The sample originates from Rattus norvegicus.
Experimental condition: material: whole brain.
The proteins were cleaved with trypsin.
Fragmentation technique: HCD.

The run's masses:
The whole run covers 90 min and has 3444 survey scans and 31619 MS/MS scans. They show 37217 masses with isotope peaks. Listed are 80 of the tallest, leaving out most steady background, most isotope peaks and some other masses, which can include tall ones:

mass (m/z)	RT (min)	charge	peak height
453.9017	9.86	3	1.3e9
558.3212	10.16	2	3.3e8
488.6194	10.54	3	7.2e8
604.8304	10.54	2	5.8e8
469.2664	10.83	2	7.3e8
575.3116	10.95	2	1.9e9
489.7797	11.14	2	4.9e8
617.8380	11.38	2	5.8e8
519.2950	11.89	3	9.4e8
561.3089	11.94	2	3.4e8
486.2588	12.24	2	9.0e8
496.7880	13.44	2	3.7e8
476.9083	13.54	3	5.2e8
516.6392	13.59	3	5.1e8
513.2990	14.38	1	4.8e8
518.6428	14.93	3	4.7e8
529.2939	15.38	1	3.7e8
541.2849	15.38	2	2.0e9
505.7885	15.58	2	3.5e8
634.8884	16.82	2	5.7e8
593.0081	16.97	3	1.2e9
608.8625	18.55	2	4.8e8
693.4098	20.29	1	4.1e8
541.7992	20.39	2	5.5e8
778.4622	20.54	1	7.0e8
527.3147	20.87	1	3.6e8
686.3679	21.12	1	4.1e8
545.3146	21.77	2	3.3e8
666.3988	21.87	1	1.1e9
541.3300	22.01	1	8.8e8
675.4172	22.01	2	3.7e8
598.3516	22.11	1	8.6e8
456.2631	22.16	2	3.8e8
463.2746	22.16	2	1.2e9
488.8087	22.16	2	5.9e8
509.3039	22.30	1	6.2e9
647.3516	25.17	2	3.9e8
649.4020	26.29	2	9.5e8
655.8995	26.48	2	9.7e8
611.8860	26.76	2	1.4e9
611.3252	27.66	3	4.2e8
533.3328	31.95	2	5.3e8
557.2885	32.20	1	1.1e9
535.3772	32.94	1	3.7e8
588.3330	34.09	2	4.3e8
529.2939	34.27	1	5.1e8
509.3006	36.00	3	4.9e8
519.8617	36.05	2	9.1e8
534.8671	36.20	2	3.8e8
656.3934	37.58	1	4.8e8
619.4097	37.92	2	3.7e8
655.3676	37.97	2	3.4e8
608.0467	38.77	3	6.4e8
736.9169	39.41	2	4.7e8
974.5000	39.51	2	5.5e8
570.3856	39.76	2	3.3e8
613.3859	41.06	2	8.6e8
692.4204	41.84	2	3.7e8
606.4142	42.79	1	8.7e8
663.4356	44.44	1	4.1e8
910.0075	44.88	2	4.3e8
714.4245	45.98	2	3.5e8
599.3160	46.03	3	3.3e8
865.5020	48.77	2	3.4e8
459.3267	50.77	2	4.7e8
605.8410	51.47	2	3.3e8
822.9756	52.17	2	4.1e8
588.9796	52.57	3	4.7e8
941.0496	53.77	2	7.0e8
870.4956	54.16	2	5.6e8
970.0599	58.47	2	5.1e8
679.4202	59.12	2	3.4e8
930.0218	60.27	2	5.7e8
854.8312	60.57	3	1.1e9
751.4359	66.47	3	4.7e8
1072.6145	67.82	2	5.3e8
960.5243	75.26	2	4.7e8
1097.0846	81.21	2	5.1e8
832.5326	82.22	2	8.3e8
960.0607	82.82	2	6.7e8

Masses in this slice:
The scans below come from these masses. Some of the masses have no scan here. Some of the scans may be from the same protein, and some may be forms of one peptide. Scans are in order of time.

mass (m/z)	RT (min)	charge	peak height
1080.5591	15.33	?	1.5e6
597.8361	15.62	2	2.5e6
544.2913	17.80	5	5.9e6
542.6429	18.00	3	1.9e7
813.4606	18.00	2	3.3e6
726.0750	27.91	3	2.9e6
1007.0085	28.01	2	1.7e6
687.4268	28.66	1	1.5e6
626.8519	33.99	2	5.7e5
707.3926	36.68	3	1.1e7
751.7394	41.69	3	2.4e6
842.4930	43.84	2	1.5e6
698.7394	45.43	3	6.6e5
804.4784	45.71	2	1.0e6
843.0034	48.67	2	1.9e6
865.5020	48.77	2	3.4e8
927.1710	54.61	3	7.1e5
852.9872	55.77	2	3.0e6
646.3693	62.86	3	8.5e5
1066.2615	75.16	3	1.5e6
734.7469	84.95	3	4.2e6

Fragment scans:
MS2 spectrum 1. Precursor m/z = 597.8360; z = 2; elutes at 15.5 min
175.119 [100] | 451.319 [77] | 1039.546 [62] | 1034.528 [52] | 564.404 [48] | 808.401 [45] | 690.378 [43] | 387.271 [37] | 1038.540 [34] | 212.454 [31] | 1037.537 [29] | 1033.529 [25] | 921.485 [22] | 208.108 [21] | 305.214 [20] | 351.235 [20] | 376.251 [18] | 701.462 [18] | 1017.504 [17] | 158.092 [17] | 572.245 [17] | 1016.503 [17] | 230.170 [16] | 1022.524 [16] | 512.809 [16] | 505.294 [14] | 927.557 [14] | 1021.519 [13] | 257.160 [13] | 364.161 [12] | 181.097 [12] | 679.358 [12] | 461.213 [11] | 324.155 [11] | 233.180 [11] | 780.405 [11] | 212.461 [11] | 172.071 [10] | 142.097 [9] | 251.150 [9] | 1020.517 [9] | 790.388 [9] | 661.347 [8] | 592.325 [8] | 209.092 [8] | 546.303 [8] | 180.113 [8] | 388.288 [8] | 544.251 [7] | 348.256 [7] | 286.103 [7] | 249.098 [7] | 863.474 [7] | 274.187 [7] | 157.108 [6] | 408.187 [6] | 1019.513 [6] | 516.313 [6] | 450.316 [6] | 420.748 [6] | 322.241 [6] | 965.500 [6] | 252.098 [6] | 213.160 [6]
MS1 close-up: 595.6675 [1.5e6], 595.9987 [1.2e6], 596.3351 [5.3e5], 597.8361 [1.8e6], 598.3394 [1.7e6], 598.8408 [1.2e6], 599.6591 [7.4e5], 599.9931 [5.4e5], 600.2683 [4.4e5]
Suggested sequence: [+304.2071]-AESSELVR, probability 0.99
From: Transmembrane prolyl 4-hydroxylase (P4htm, A6I372)
Peak identities: y1-H2O 157.108, y1-NH3 158.092, y1 175.119, y2-NH3 257.160, y2 274.187, cleaved tag 305.214, a1 348.256, b1 376.251, y3 387.271, b2 505.294, y4 516.313, b3 592.325, b4-H2O 661.347, b4 679.358, y6 690.378, a5 780.405, b5-H2O 790.388, b5 808.401, b6 921.485

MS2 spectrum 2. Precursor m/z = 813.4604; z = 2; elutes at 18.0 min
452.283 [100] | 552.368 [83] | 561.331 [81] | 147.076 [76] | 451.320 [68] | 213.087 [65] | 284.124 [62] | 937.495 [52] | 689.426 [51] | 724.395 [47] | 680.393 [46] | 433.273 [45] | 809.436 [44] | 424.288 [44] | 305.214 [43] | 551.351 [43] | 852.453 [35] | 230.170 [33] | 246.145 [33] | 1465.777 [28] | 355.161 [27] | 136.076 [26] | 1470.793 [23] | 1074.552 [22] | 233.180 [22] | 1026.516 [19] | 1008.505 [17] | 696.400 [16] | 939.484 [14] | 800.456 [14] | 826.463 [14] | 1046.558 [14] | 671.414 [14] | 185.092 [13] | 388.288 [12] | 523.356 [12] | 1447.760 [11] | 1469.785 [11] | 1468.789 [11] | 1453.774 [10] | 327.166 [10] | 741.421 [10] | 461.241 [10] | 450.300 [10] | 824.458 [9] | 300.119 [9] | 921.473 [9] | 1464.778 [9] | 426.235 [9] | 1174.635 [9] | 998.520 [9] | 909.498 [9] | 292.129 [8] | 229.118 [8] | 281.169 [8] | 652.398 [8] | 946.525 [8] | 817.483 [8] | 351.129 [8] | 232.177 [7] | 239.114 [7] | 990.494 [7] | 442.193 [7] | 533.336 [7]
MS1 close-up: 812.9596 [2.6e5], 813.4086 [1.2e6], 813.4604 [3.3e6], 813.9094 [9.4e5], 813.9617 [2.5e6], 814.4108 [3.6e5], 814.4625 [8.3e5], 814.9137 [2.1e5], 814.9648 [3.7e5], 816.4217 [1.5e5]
Suggested sequence: [+304.2071]-FVEEQHTK[+304.2071], probability 0.99
From: Synapse-associated protein 1 (Syap1, A6K2N4)
Peak identities: cleaved tag 305.214, a1 424.288, y1 451.320, b1 452.283, a2 523.356, b2-H2O 533.336, b2 551.351, y2 552.368, a3 652.398, y3-H2O 671.414, b3 680.393, y3 689.426, y4-NH3 800.456, b4 809.436, y4 817.483, a5 909.498, b5 937.495, y5 946.525, a6 1046.558, b6 1074.552, y7 1174.635
Likely also present: [+304.2071]-QQYQSSPDAAVQ (2+), giving y1 147.076, y2 246.145, b2 561.331, b3 724.395, b4 852.453, b5 939.484, b6 1026.516

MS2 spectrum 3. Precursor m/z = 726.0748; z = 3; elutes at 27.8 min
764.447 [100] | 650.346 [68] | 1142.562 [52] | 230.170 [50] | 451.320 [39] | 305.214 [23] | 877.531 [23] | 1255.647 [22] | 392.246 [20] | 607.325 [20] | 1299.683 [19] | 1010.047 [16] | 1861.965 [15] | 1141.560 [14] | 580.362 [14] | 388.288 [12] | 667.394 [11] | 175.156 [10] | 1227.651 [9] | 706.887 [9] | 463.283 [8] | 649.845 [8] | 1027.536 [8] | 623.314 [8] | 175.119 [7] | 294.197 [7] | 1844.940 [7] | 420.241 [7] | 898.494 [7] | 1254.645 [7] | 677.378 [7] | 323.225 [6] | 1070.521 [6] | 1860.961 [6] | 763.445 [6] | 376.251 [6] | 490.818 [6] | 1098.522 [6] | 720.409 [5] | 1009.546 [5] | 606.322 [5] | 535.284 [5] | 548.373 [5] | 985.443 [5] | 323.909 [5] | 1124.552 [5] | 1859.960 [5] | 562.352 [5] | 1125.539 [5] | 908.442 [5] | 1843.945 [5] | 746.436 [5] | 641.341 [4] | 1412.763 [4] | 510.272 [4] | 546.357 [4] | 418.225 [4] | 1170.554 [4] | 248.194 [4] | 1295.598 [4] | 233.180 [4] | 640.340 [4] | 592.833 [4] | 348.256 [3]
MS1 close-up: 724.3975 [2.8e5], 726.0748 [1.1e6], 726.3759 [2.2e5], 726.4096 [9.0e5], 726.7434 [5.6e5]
Suggested sequence: [+304.2071]-SAC[+57.0215]K[+304.2071]EDIPSEK[+304.2071], probability 0.99
From: Astrocytic phosphoprotein PEA-15 (Pea15, Q5U318)
Peak identities: cleaved tag 305.214, b1 392.246, y1 451.320, b2 463.283, y2-H2O 562.352, y2 580.362, b5²⁺ 592.833, b3 623.314, b6-H2O²⁺ 641.341, b6²⁺ 650.346, y3 667.394, int K[+304.2071]ED 677.378, b7²⁺ 706.887, y4-H2O 746.436, y4 764.447, y5 877.531, b6 1299.683, b7 1412.763

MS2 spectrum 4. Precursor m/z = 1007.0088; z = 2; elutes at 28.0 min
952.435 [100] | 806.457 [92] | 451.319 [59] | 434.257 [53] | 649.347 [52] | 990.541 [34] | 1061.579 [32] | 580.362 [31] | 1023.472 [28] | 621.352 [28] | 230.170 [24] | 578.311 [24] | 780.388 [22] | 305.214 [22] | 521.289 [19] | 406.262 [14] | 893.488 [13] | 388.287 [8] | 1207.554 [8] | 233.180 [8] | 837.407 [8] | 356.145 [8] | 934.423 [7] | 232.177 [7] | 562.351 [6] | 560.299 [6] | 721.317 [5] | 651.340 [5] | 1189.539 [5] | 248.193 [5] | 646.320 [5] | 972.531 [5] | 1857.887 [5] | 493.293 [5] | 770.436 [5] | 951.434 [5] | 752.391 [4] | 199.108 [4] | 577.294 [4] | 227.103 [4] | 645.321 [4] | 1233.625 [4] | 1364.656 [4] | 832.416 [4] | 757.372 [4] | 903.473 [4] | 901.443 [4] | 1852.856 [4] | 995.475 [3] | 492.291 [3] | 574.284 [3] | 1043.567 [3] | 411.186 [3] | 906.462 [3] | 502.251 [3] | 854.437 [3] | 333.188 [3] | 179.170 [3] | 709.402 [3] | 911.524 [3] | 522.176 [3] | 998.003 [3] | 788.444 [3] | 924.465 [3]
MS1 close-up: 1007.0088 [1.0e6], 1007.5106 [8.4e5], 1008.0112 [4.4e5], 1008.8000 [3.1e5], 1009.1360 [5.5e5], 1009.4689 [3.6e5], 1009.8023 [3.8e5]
Suggested sequence: [+304.2071]-ESGAMGDAPSPEEK[+304.2071], probability 0.99
From: Tyrosine--tRNA ligase (Yars1, A0ABK0LT71)
Peak identities: int PE-CO 199.108, int PE 227.103, cleaved tag 305.214, int PEE 356.145, a1 406.262, int PSPE 411.186, b1 434.257, y1 451.319, a2 493.293, b2 521.289, b3-H2O 560.299, y2-H2O 562.351, b3 578.311, y2 580.362, a4 621.352, b4 649.347, y3 709.402, a5 752.391, b5 780.388, y4-H2O 788.444, y4 806.457, b6 837.407, y5 893.488, b7-H2O 934.423, b7 952.435, y6-H2O 972.531, y6 990.541, a8 995.475, parent-H2O²⁺ 998.003, b8 1023.472, y7-H2O 1043.567, y7 1061.579, b10-H2O 1189.539, b10 1207.554, y9 1233.625, y10 1364.656

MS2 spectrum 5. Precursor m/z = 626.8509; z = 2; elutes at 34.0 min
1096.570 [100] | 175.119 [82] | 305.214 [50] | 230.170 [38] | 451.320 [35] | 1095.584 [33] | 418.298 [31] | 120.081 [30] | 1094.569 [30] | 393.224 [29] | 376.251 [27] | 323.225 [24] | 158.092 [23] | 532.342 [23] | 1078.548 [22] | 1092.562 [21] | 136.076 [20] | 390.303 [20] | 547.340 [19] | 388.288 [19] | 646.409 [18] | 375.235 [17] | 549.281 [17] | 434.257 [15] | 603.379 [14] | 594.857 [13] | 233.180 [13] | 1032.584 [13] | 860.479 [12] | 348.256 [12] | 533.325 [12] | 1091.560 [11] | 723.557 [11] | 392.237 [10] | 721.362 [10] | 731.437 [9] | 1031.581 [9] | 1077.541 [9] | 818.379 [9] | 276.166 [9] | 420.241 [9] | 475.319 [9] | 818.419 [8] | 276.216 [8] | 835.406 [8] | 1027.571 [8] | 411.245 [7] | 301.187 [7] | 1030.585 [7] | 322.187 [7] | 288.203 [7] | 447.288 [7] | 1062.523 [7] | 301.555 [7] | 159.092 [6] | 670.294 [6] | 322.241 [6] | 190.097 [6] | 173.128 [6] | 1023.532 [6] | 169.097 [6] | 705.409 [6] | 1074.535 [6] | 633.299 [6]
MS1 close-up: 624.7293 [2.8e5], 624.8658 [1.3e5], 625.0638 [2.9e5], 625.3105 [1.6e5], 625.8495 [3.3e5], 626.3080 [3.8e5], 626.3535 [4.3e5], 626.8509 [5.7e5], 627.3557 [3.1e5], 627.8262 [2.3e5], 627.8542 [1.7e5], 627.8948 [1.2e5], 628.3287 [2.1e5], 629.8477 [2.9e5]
Suggested sequence: [+304.2071]-LNAQEAFR, probability 0.99
From: Integrin beta (Itgb8, A0ABK0L719)
Peak identities: immonium F 120.081, y1-NH3 158.092, y1 175.119, cleaved tag 305.214, y2 322.187, a1 390.303, y3 393.224, b1 418.298, b2 532.342, b3 603.379, y5-NH3 633.299, y6 721.362, b4 731.437, y7-NH3 818.379, y7 835.406, b5 860.479

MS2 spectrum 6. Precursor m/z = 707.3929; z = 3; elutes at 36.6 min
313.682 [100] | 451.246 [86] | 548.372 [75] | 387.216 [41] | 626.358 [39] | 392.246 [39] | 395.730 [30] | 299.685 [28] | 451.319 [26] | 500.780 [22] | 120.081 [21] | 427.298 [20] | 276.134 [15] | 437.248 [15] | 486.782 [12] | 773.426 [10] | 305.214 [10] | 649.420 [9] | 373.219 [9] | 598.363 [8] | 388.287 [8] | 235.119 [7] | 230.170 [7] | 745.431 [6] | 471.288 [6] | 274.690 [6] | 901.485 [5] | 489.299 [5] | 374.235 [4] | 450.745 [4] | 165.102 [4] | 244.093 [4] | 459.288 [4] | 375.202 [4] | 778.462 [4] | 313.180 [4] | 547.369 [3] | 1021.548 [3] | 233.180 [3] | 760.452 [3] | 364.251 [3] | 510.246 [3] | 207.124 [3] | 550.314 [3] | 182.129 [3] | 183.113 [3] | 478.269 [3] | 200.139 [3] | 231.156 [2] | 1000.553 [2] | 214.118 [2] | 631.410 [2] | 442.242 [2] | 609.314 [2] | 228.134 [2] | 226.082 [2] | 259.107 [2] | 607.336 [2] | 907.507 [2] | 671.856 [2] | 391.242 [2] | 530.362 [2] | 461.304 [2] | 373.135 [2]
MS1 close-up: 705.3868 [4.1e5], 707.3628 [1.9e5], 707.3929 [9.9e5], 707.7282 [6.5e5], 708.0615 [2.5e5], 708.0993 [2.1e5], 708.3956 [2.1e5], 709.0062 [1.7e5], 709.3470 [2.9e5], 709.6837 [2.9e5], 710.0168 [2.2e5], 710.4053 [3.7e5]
Suggested sequence: [+304.2071]-SPHFQVVNEETPK[+304.2071], probability 0.99
From: RAB GTPase activating protein 1 (Rabgap1, D3ZX42)
Peak identities: immonium F 120.081, int QV-CO 200.139, int PH-CO 207.124, int VN 214.118, int NE-H2O 226.082, int QV 228.134, int PH 235.119, int NE 244.093, y2²⁺ 274.690, int FQ 276.134, cleaved tag 305.214, b3²⁺ 313.682, a1 364.251, int NEE 373.135, int FQV 375.202, b4²⁺ 387.216, b1 392.246, b5-H2O²⁺ 442.242, b5²⁺ 451.246, y1 451.319, a2 461.304, b2-H2O 471.288, b2 489.299, b6²⁺ 500.780, int PHFQ 510.246, y2-H2O 530.362, y2 548.372, b7²⁺ 550.314, a3 598.363, b8²⁺ 607.336, int PHFQV 609.314, b3 626.358, y3-H2O 631.410, y3 649.420, b9²⁺ 671.856, a4 745.431, y4-H2O 760.452, b4 773.426, y4 778.462, b5 901.485, y5 907.507, b6 1000.553, y6 1021.548

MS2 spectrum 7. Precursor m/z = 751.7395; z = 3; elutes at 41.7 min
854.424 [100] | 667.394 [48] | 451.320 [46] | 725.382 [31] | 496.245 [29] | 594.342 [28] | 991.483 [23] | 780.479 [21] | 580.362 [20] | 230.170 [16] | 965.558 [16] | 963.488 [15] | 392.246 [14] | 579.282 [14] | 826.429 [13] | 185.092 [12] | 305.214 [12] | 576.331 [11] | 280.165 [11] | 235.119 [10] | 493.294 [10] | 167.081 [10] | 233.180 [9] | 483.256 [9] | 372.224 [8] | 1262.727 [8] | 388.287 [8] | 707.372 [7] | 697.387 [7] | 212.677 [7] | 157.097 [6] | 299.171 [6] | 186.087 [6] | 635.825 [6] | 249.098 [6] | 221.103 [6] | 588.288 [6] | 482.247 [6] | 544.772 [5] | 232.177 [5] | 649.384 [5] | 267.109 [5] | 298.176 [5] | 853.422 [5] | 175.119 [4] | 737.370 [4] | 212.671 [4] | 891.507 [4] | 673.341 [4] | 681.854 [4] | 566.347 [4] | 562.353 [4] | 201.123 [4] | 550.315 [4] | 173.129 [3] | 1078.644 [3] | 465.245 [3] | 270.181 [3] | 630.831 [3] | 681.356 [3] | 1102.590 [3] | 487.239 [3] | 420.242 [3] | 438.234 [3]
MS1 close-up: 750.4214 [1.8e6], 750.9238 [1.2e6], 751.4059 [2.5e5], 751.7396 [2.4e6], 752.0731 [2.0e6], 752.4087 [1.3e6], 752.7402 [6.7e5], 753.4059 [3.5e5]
Suggested sequence: [+304.2071]-STTMEHPSLGQLSEK[+304.2071], probability 0.99
From: Integrin beta (Itgb8, A0ABK0L719)
Peak identities: int PS-CO 157.097, int PS-H2O 167.081, int SL-CO 173.129, int PS 185.092, int GQ 186.087, int SL 201.123, int HP 235.119, int EH-H2O 249.098, int EH 267.109, int PSL-H2O 280.165, int PSL 298.176, int LGQ 299.171, cleaved tag 305.214, b1 392.246, y1 451.320, int PSLGQ 483.256, b6-H2O²⁺ 487.239, b2 493.294, b6²⁺ 496.245, b7²⁺ 544.772, y2-H2O 562.353, a3 566.347, b3-H2O 576.331, b8-H2O²⁺ 579.282, y2 580.362, b8²⁺ 588.288, b3 594.342, b9-H2O²⁺ 635.825, y3-H2O 649.384, y3 667.394, b10²⁺ 673.341, a4 697.387, b4-H2O 707.372, b4 725.382, b11²⁺ 737.370, y4 780.479, a5 826.429, b5 854.424, y5-NH3 891.507, a6 963.488, y6 965.558, b6 991.483, y7 1078.644, y9 1262.727

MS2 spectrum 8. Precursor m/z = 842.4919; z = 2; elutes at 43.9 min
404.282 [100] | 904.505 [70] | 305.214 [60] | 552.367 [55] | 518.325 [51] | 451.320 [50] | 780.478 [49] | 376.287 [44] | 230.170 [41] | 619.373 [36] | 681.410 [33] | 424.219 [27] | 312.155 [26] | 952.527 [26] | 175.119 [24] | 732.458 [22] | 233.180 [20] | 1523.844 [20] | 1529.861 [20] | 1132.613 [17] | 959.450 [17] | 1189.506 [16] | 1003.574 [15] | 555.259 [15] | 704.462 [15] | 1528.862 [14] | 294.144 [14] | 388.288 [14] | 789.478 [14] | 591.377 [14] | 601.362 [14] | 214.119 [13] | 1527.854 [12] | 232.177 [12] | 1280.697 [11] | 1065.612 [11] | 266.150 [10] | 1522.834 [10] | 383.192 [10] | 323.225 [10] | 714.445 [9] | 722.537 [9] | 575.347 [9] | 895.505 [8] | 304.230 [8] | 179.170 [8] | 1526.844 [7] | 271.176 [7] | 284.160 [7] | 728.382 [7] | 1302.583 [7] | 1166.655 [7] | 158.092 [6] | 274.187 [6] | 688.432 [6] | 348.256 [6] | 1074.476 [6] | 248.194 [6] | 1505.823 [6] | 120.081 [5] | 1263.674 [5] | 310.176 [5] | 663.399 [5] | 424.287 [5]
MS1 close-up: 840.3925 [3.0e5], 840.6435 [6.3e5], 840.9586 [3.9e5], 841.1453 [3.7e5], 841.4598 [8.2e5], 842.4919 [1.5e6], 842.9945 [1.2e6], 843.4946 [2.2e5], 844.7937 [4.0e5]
Suggested sequence: [+304.2071]-VNTLGDVETK[+304.2071], probability 0.99
From: Sterile alpha motif domain containing 9 like (Samd9l, A0A8I6AKY8)
Peak identities: cleaved tag 305.214, a1 376.287, b1 404.282, y1 451.320, b2 518.325, y2 552.367, a3 591.377, b3-H2O 601.362, b3 619.373, y3-H2O 663.399, y3 681.410, a4 704.462, b4-H2O 714.445, b4 732.458, y4 780.478, b5 789.478, y5 895.505, b6 904.505, y6 952.527, b7 1003.574, y7 1065.612, b8 1132.613, y8 1166.655, y9-NH3 1263.674, y9 1280.697

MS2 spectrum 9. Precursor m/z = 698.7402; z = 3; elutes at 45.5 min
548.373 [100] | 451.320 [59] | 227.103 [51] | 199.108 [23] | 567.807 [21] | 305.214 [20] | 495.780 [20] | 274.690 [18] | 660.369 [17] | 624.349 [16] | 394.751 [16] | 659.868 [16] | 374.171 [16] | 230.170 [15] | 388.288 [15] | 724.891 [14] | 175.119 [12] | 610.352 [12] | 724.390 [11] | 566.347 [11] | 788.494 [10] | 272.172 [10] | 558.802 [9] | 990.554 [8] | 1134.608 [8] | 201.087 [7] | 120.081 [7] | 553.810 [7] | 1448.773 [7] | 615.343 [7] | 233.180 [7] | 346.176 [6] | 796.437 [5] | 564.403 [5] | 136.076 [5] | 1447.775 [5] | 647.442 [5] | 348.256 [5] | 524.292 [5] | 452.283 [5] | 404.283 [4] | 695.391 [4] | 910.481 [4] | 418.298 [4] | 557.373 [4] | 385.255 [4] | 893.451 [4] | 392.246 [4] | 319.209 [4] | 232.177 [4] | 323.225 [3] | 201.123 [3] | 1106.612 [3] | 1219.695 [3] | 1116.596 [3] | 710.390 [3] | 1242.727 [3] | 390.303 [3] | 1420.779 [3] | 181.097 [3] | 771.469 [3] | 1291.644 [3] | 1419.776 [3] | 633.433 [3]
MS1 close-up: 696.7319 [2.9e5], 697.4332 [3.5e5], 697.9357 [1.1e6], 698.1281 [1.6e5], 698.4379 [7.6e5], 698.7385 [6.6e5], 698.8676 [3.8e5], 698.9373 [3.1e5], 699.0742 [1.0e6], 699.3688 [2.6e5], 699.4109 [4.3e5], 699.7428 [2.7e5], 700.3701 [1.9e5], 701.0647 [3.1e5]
Suggested sequence: [+304.2071]-RLVDSDGSLAEVPK[+304.2071], probability 0.98
From: Metalloreductase STEAP3 (Steap3, Q5RKL5)
Peak identities: int AE 201.087, int SL 201.123, y2²⁺ 274.690, cleaved tag 305.214, b4²⁺ 394.751, y1 451.320, b6²⁺ 495.780, b7²⁺ 524.292, y2 548.373, b2-NH3 557.373, b8-H2O²⁺ 558.802, b8²⁺ 567.807, y9²⁺ 610.352, b9-H2O²⁺ 615.343, b9²⁺ 624.349, y3 647.442, b10²⁺ 659.868, b10²⁺ 13C 660.369, b11²⁺ 724.390, b11²⁺ 13C 724.891, b4-NH3 771.469, b4 788.494, b6 990.554, a8 1106.612, b8-H2O 1116.596, b8 1134.608, y9 1219.695, a11 1419.776, a11 13C 1420.779, b11 1447.775, b11 13C 1448.773

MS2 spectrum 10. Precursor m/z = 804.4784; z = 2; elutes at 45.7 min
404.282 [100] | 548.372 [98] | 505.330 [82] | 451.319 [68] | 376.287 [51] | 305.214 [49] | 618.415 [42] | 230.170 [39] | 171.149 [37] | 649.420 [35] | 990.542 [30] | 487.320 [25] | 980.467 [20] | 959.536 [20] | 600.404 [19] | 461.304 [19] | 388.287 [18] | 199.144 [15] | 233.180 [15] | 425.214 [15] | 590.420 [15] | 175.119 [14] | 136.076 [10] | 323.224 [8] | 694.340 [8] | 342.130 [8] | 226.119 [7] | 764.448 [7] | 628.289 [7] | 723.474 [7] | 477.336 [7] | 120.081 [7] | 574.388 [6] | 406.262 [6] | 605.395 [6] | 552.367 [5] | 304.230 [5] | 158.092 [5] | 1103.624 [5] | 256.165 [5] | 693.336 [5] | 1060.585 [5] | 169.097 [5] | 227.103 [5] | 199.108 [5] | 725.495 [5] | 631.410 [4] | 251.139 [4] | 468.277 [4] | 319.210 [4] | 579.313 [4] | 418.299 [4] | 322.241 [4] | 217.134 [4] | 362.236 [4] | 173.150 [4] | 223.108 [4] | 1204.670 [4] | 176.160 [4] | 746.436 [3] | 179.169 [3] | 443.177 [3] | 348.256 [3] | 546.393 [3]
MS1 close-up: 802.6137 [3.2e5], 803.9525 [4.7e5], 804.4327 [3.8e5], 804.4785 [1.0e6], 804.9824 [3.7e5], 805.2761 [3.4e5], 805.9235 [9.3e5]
Suggested sequence: [+304.2071]-VTLPEDTPK[+304.2071], probability 0.99
From: Bombesin receptor-activated protein C6orf89 homolog (Q6P6G2)
Peak identities: int TP 199.108, int PE 227.103, cleaved tag 305.214, int PED 342.130, a1 376.287, b1 404.282, int PEDT 443.177, y1 451.319, a2 477.336, b2-H2O 487.320, b2 505.330, y2 548.372, a3 590.420, b3-H2O 600.404, b3 618.415, y3-H2O 631.410, y3 649.420, y4-H2O 746.436, y4 764.448, b6 959.536, y6 990.542, b7 1060.585, y7 1103.624, y8 1204.670

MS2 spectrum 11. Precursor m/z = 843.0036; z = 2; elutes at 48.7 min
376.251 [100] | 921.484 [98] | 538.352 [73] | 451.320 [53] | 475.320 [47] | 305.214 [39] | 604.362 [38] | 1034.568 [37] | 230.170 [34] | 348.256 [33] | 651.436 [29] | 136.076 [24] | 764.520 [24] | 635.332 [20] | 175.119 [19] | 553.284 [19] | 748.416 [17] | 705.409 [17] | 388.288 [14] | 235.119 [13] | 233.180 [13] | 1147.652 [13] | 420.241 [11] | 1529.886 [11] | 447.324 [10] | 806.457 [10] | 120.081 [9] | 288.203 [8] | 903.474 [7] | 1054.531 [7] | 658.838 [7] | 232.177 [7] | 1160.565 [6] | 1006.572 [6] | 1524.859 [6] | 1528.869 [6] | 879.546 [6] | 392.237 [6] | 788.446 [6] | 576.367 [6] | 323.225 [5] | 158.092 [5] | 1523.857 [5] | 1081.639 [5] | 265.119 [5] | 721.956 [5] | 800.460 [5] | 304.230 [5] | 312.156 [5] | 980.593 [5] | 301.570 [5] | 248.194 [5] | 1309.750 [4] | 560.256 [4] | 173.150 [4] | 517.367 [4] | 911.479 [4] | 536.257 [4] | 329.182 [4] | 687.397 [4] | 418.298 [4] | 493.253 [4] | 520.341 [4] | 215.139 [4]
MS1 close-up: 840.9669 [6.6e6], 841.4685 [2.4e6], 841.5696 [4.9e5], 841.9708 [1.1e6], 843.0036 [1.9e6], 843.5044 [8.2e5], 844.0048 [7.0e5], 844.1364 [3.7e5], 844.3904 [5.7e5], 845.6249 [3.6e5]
Suggested sequence: [+304.2071]-AVETTDIISK[+304.2071], probability 0.99
From: Serine/threonine-protein phosphatase PGAM5, mitochondrial (Pgam5, Q562B5)
Peak identities: cleaved tag 305.214, a1 348.256, b1 376.251, a2 447.324, y1 451.320, b2 475.320, y2-H2O 520.341, y2 538.352, a3 576.367, b3 604.362, y3 651.436, b4-H2O 687.397, b4 705.409, y4 764.520, b5-H2O 788.446, b5 806.457, y5 879.546, b6-H2O 903.474, b6 921.484, y6 980.593, a7 1006.572, b7 1034.568, y7 1081.639, b8 1147.652, y9 1309.750

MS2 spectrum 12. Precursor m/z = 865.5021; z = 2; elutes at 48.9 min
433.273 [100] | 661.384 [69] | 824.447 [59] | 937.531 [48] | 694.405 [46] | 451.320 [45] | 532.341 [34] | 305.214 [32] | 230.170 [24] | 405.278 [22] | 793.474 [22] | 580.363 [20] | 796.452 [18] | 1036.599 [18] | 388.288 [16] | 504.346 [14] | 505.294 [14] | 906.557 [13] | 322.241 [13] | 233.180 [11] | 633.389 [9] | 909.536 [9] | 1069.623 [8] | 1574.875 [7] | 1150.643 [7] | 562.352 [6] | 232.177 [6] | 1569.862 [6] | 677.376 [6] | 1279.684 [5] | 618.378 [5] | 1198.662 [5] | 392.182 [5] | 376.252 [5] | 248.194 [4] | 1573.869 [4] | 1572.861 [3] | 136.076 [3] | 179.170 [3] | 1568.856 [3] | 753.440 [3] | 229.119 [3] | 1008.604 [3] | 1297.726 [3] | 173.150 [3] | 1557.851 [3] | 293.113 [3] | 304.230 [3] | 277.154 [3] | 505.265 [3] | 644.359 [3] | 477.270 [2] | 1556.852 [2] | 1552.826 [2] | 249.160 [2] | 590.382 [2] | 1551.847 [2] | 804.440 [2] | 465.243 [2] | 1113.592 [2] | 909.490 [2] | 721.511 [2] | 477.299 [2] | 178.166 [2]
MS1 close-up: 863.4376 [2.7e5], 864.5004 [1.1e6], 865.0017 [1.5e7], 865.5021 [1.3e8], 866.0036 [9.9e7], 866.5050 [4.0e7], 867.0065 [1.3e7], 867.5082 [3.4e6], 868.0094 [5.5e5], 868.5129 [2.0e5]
Suggested sequence: [+304.2071]-QVEYLVNEK[+304.2071], probability 0.99
From: Aspartate aminotransferase, cytoplasmic (Got1, P13221)
Peak identities: immonium Y 136.076, int VE 229.119, int YL-CO 249.160, int YL 277.154, int EY 293.113, cleaved tag 305.214, int VEY 392.182, a1 405.278, b1 433.273, y1 451.320, a2 504.346, int VEYL 505.265, b2 532.341, y2-H2O 562.352, y2 580.363, a3 633.389, b3-NH3 644.359, b3 661.384, y3-NH3 677.376, y3 694.405, y4 793.474, a4 796.452, b4 824.447, y5 906.557, a5 909.536, b5 937.531, a6 1008.604, b6 1036.599, y6 1069.623, b7 1150.643, y7 1198.662, b8 1279.684, y8 1297.726

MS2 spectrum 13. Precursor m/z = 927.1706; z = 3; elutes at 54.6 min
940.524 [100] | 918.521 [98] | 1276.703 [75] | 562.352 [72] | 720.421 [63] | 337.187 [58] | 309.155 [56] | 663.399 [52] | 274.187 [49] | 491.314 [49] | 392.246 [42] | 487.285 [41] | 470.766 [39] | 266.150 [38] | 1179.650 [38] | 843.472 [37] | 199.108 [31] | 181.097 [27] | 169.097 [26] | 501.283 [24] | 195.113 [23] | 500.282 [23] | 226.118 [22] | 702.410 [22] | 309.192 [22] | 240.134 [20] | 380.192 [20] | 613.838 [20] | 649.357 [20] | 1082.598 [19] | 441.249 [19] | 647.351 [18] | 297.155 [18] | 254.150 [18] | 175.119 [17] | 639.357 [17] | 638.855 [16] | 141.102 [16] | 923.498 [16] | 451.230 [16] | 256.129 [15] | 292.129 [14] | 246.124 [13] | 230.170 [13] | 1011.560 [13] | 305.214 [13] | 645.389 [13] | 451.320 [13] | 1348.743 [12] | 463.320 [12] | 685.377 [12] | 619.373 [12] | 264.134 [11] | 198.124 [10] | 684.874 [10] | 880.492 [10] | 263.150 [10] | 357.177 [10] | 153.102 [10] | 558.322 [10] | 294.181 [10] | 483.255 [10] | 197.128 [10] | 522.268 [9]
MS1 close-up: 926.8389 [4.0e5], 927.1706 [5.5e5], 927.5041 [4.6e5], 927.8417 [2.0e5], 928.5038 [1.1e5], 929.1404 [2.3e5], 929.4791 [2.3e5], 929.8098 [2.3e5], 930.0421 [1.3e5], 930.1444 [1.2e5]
Suggested sequence: [+304.2071]-SVATGPM[+15.9949]TPQAAAPPAAPPVFPEVR, probability 0.90
From: G protein-regulated inducer of neurite outgrowth 1 (Gprin1, A0A8I6AJM0)
Peak identities: int AP-CO 141.102, int AP 169.097, y1 175.119, int TP-H2O 181.097, int PP 195.113, int PV 197.128, int PQ-CO 198.124, int TP 199.108, int PQ 226.118, int AAP 240.134, int TGP 256.129, int APP 266.150, y2 274.187, int PPV 294.181, int PQA 297.155, cleaved tag 305.214, int AAPP 337.187, b1 392.246, int PPVF 441.249, a2 463.320, y8²⁺ 470.766, y4-NH3 483.255, b2 491.314, y4 500.282, b3 562.352, y12²⁺ 638.855, y12²⁺ 13C 639.357, b4-H2O 645.389, y5 647.351, b4 663.399, b5-H2O 702.410, b5 720.421, y7 843.472, y8-NH3 923.498, y8 940.524, y9 1011.560, y10 1082.598, y11 1179.650, y12 1276.703

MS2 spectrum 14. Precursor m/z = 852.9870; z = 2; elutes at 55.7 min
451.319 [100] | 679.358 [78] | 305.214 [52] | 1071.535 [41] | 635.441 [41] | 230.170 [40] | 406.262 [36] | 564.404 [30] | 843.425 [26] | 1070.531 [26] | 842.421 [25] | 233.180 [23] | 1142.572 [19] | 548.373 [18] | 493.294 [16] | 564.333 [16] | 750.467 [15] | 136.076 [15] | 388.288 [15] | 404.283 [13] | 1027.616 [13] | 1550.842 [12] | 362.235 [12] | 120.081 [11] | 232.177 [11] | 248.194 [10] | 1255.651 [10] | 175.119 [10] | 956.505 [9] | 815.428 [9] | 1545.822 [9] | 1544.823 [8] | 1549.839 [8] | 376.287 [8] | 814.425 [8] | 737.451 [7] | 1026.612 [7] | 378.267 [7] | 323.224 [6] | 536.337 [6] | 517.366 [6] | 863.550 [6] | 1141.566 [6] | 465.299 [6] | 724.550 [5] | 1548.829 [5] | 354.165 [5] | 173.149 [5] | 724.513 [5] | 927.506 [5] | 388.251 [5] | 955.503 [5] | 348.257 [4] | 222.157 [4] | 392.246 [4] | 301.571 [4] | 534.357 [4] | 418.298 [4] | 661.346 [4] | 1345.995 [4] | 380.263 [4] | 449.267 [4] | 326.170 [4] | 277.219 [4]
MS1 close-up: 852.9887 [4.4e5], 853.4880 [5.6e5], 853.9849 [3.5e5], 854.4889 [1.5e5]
Suggested sequence: [+304.2071]-TSADYIDALK[+304.2071], probability 0.99
From: NPC intracellular cholesterol transporter 1 (Npc1, G3V7K5)
Peak identities: immonium Y 136.076, cleaved tag 305.214, a1 378.267, b1 406.262, y1 451.319, a2 465.299, b2 493.294, a3 536.337, b3 564.333, y2 564.404, y3 635.441, b4-H2O 661.346, b4 679.358, y4 750.467, a5 814.425, b5 842.421, b5 13C 843.425, y5 863.550, a6 927.506, b6 955.503, y6 1026.612, b7 1070.531, b8 1141.566

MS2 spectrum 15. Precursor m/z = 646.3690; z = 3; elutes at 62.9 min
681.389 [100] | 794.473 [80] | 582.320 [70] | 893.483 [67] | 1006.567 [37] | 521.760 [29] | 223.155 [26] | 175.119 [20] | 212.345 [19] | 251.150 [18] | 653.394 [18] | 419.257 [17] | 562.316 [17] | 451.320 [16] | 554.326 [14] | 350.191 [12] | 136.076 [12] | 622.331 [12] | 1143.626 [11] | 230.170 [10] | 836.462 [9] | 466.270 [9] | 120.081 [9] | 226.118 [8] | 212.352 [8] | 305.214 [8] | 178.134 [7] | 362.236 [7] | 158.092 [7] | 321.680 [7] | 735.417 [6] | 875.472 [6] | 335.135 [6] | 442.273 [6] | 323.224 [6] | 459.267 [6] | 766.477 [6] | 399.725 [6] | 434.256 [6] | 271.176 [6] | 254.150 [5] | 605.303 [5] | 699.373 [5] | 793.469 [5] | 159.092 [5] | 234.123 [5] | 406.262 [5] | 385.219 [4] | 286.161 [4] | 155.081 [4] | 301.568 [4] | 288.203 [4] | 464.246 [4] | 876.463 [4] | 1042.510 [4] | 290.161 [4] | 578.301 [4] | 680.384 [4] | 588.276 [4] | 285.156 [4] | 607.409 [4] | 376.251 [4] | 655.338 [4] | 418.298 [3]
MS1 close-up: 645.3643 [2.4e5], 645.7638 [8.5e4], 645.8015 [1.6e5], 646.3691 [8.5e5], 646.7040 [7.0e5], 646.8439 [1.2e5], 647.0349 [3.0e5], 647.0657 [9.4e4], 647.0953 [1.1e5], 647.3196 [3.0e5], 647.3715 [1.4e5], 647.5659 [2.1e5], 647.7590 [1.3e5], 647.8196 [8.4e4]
Suggested sequence: [+304.2071]-GGYVLHIGTIYGNLR, probability 0.99
From: Alanine--tRNA ligase, cytoplasmic (Aars1, P50475)
Peak identities: immonium Y 136.076, y1-NH3 158.092, y1 175.119, int LH-CO 223.155, int LH 251.150, y2-NH3 271.176, int GNL 285.156, y2 288.203, cleaved tag 305.214, int YGN 335.135, b1 362.236, y3-NH3 385.219, b2 419.257, y4 459.267, b6²⁺ 466.270, a3 554.326, b3 582.320, y5-NH3 605.303, y5 622.331, a4 653.394, b4 681.389, y6 735.417, a5 766.477, b5 794.473, y7 836.462, y8-H2O 875.472, y8-NH3 876.463, y8 893.483, y9 1006.567, y10 1143.626

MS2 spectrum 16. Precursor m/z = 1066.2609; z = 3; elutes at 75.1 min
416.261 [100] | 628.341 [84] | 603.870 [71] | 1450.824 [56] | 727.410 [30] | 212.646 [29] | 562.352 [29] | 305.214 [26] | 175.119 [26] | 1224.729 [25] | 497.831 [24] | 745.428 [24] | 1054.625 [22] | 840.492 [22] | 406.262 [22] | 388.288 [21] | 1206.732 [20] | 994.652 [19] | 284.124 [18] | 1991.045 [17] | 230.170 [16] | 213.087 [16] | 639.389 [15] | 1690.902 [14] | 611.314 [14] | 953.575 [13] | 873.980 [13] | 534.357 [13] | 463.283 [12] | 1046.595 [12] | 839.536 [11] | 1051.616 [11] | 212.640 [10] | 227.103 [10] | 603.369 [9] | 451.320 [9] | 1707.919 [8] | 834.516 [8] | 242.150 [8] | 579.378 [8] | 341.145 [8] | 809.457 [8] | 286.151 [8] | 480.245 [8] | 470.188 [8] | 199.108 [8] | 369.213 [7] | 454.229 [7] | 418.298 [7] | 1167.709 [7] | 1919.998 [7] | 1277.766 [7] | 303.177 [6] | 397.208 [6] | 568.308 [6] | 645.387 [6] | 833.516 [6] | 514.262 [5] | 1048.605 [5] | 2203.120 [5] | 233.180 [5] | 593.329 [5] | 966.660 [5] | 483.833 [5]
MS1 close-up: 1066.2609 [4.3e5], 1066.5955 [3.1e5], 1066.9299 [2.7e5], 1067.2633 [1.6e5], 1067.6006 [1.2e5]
Suggested sequence: [+304.2071]-TGVK[+304.2071]PDAPDQEPEGLTLLVPDIQR, probability 0.99
From: Dual E2 ubiquitin-conjugating enzyme/E3 ubiquitin-protein ligase BIRC6 (Birc6, A0A0G2JZ53)
Peak identities: y1 175.119, int EP-CO 199.108, int PD 213.087, int EP 227.103, int IQ 242.150, int PDA 284.124, y2-NH3 286.151, y2 303.177, cleaved tag 305.214, int PDQ 341.145, int PEGL 397.208, b1 406.262, y3 416.261, int PDIQ 454.229, b2 463.283, int PDQE 470.188, b4²⁺ 497.831, y4-NH3 514.262, a3 534.357, b3 562.352, b6²⁺ 603.870, y5-NH3 611.314, y5 628.341, b7²⁺ 639.389, int K[+304.2071]PD 645.387, y6 727.410, b9²⁺ 745.428, b10²⁺ 809.457, y7 840.492, b11²⁺ 873.980, y8 953.575, a4 966.660, b4 994.652, y9 1054.625, y10 1167.709, b6 1206.732, y11 1224.729, b7 1277.766, y13 1450.824, y15-NH3 1690.902, y15 1707.919, y17 1919.998, y18 1991.045, y20 2203.120

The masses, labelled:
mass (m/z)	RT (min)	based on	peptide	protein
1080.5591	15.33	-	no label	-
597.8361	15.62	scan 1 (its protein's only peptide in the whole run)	[+304.2071]-AESSELVR	P4htm (rests on one peptide)
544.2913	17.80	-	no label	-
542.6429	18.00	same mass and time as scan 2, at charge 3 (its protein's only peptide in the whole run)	[+304.2071]-FVEEQHTK[+304.2071]	Syap1 (rests on one peptide)
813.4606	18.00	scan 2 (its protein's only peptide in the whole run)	[+304.2071]-FVEEQHTK[+304.2071]	Syap1 (rests on one peptide)
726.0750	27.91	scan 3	[+304.2071]-SAC[+57.0215]K[+304.2071]EDIPSEK[+304.2071]	Pea15
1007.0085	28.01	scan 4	[+304.2071]-ESGAMGDAPSPEEK[+304.2071]	Yars1
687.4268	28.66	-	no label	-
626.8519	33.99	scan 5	[+304.2071]-LNAQEAFR	Itgb8
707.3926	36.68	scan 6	[+304.2071]-SPHFQVVNEETPK[+304.2071]	Rabgap1
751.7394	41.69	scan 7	[+304.2071]-STTMEHPSLGQLSEK[+304.2071]	Itgb8
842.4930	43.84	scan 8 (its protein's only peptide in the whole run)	[+304.2071]-VNTLGDVETK[+304.2071]	Samd9l (rests on one peptide)
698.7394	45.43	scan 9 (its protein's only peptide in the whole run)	[+304.2071]-RLVDSDGSLAEVPK[+304.2071]	Steap3 (rests on one peptide)
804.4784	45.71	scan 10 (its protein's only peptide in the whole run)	[+304.2071]-VTLPEDTPK[+304.2071]	Bombesin receptor-activated protein C6orf89 homolog (Q6P6G2) (rests on one peptide)
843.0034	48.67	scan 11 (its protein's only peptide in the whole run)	[+304.2071]-AVETTDIISK[+304.2071]	Pgam5 (rests on one peptide)
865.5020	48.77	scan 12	[+304.2071]-QVEYLVNEK[+304.2071]	Got1
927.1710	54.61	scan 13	[+304.2071]-SVATGPM[+15.9949]TPQAAAPPAAPPVFPEVR	Gprin1
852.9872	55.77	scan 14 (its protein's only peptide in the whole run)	[+304.2071]-TSADYIDALK[+304.2071]	Npc1 (rests on one peptide)
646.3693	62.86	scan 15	[+304.2071]-GGYVLHIGTIYGNLR	Aars1
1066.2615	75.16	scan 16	[+304.2071]-TGVK[+304.2071]PDAPDQEPEGLTLLVPDIQR	Birc6
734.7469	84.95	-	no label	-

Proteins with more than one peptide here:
- Scans 5 and 7: 2 peptides of Integrin beta (Itgb8, A0ABK0L719). These scans cover residues 317-331 and 757-764 of its 825 residues.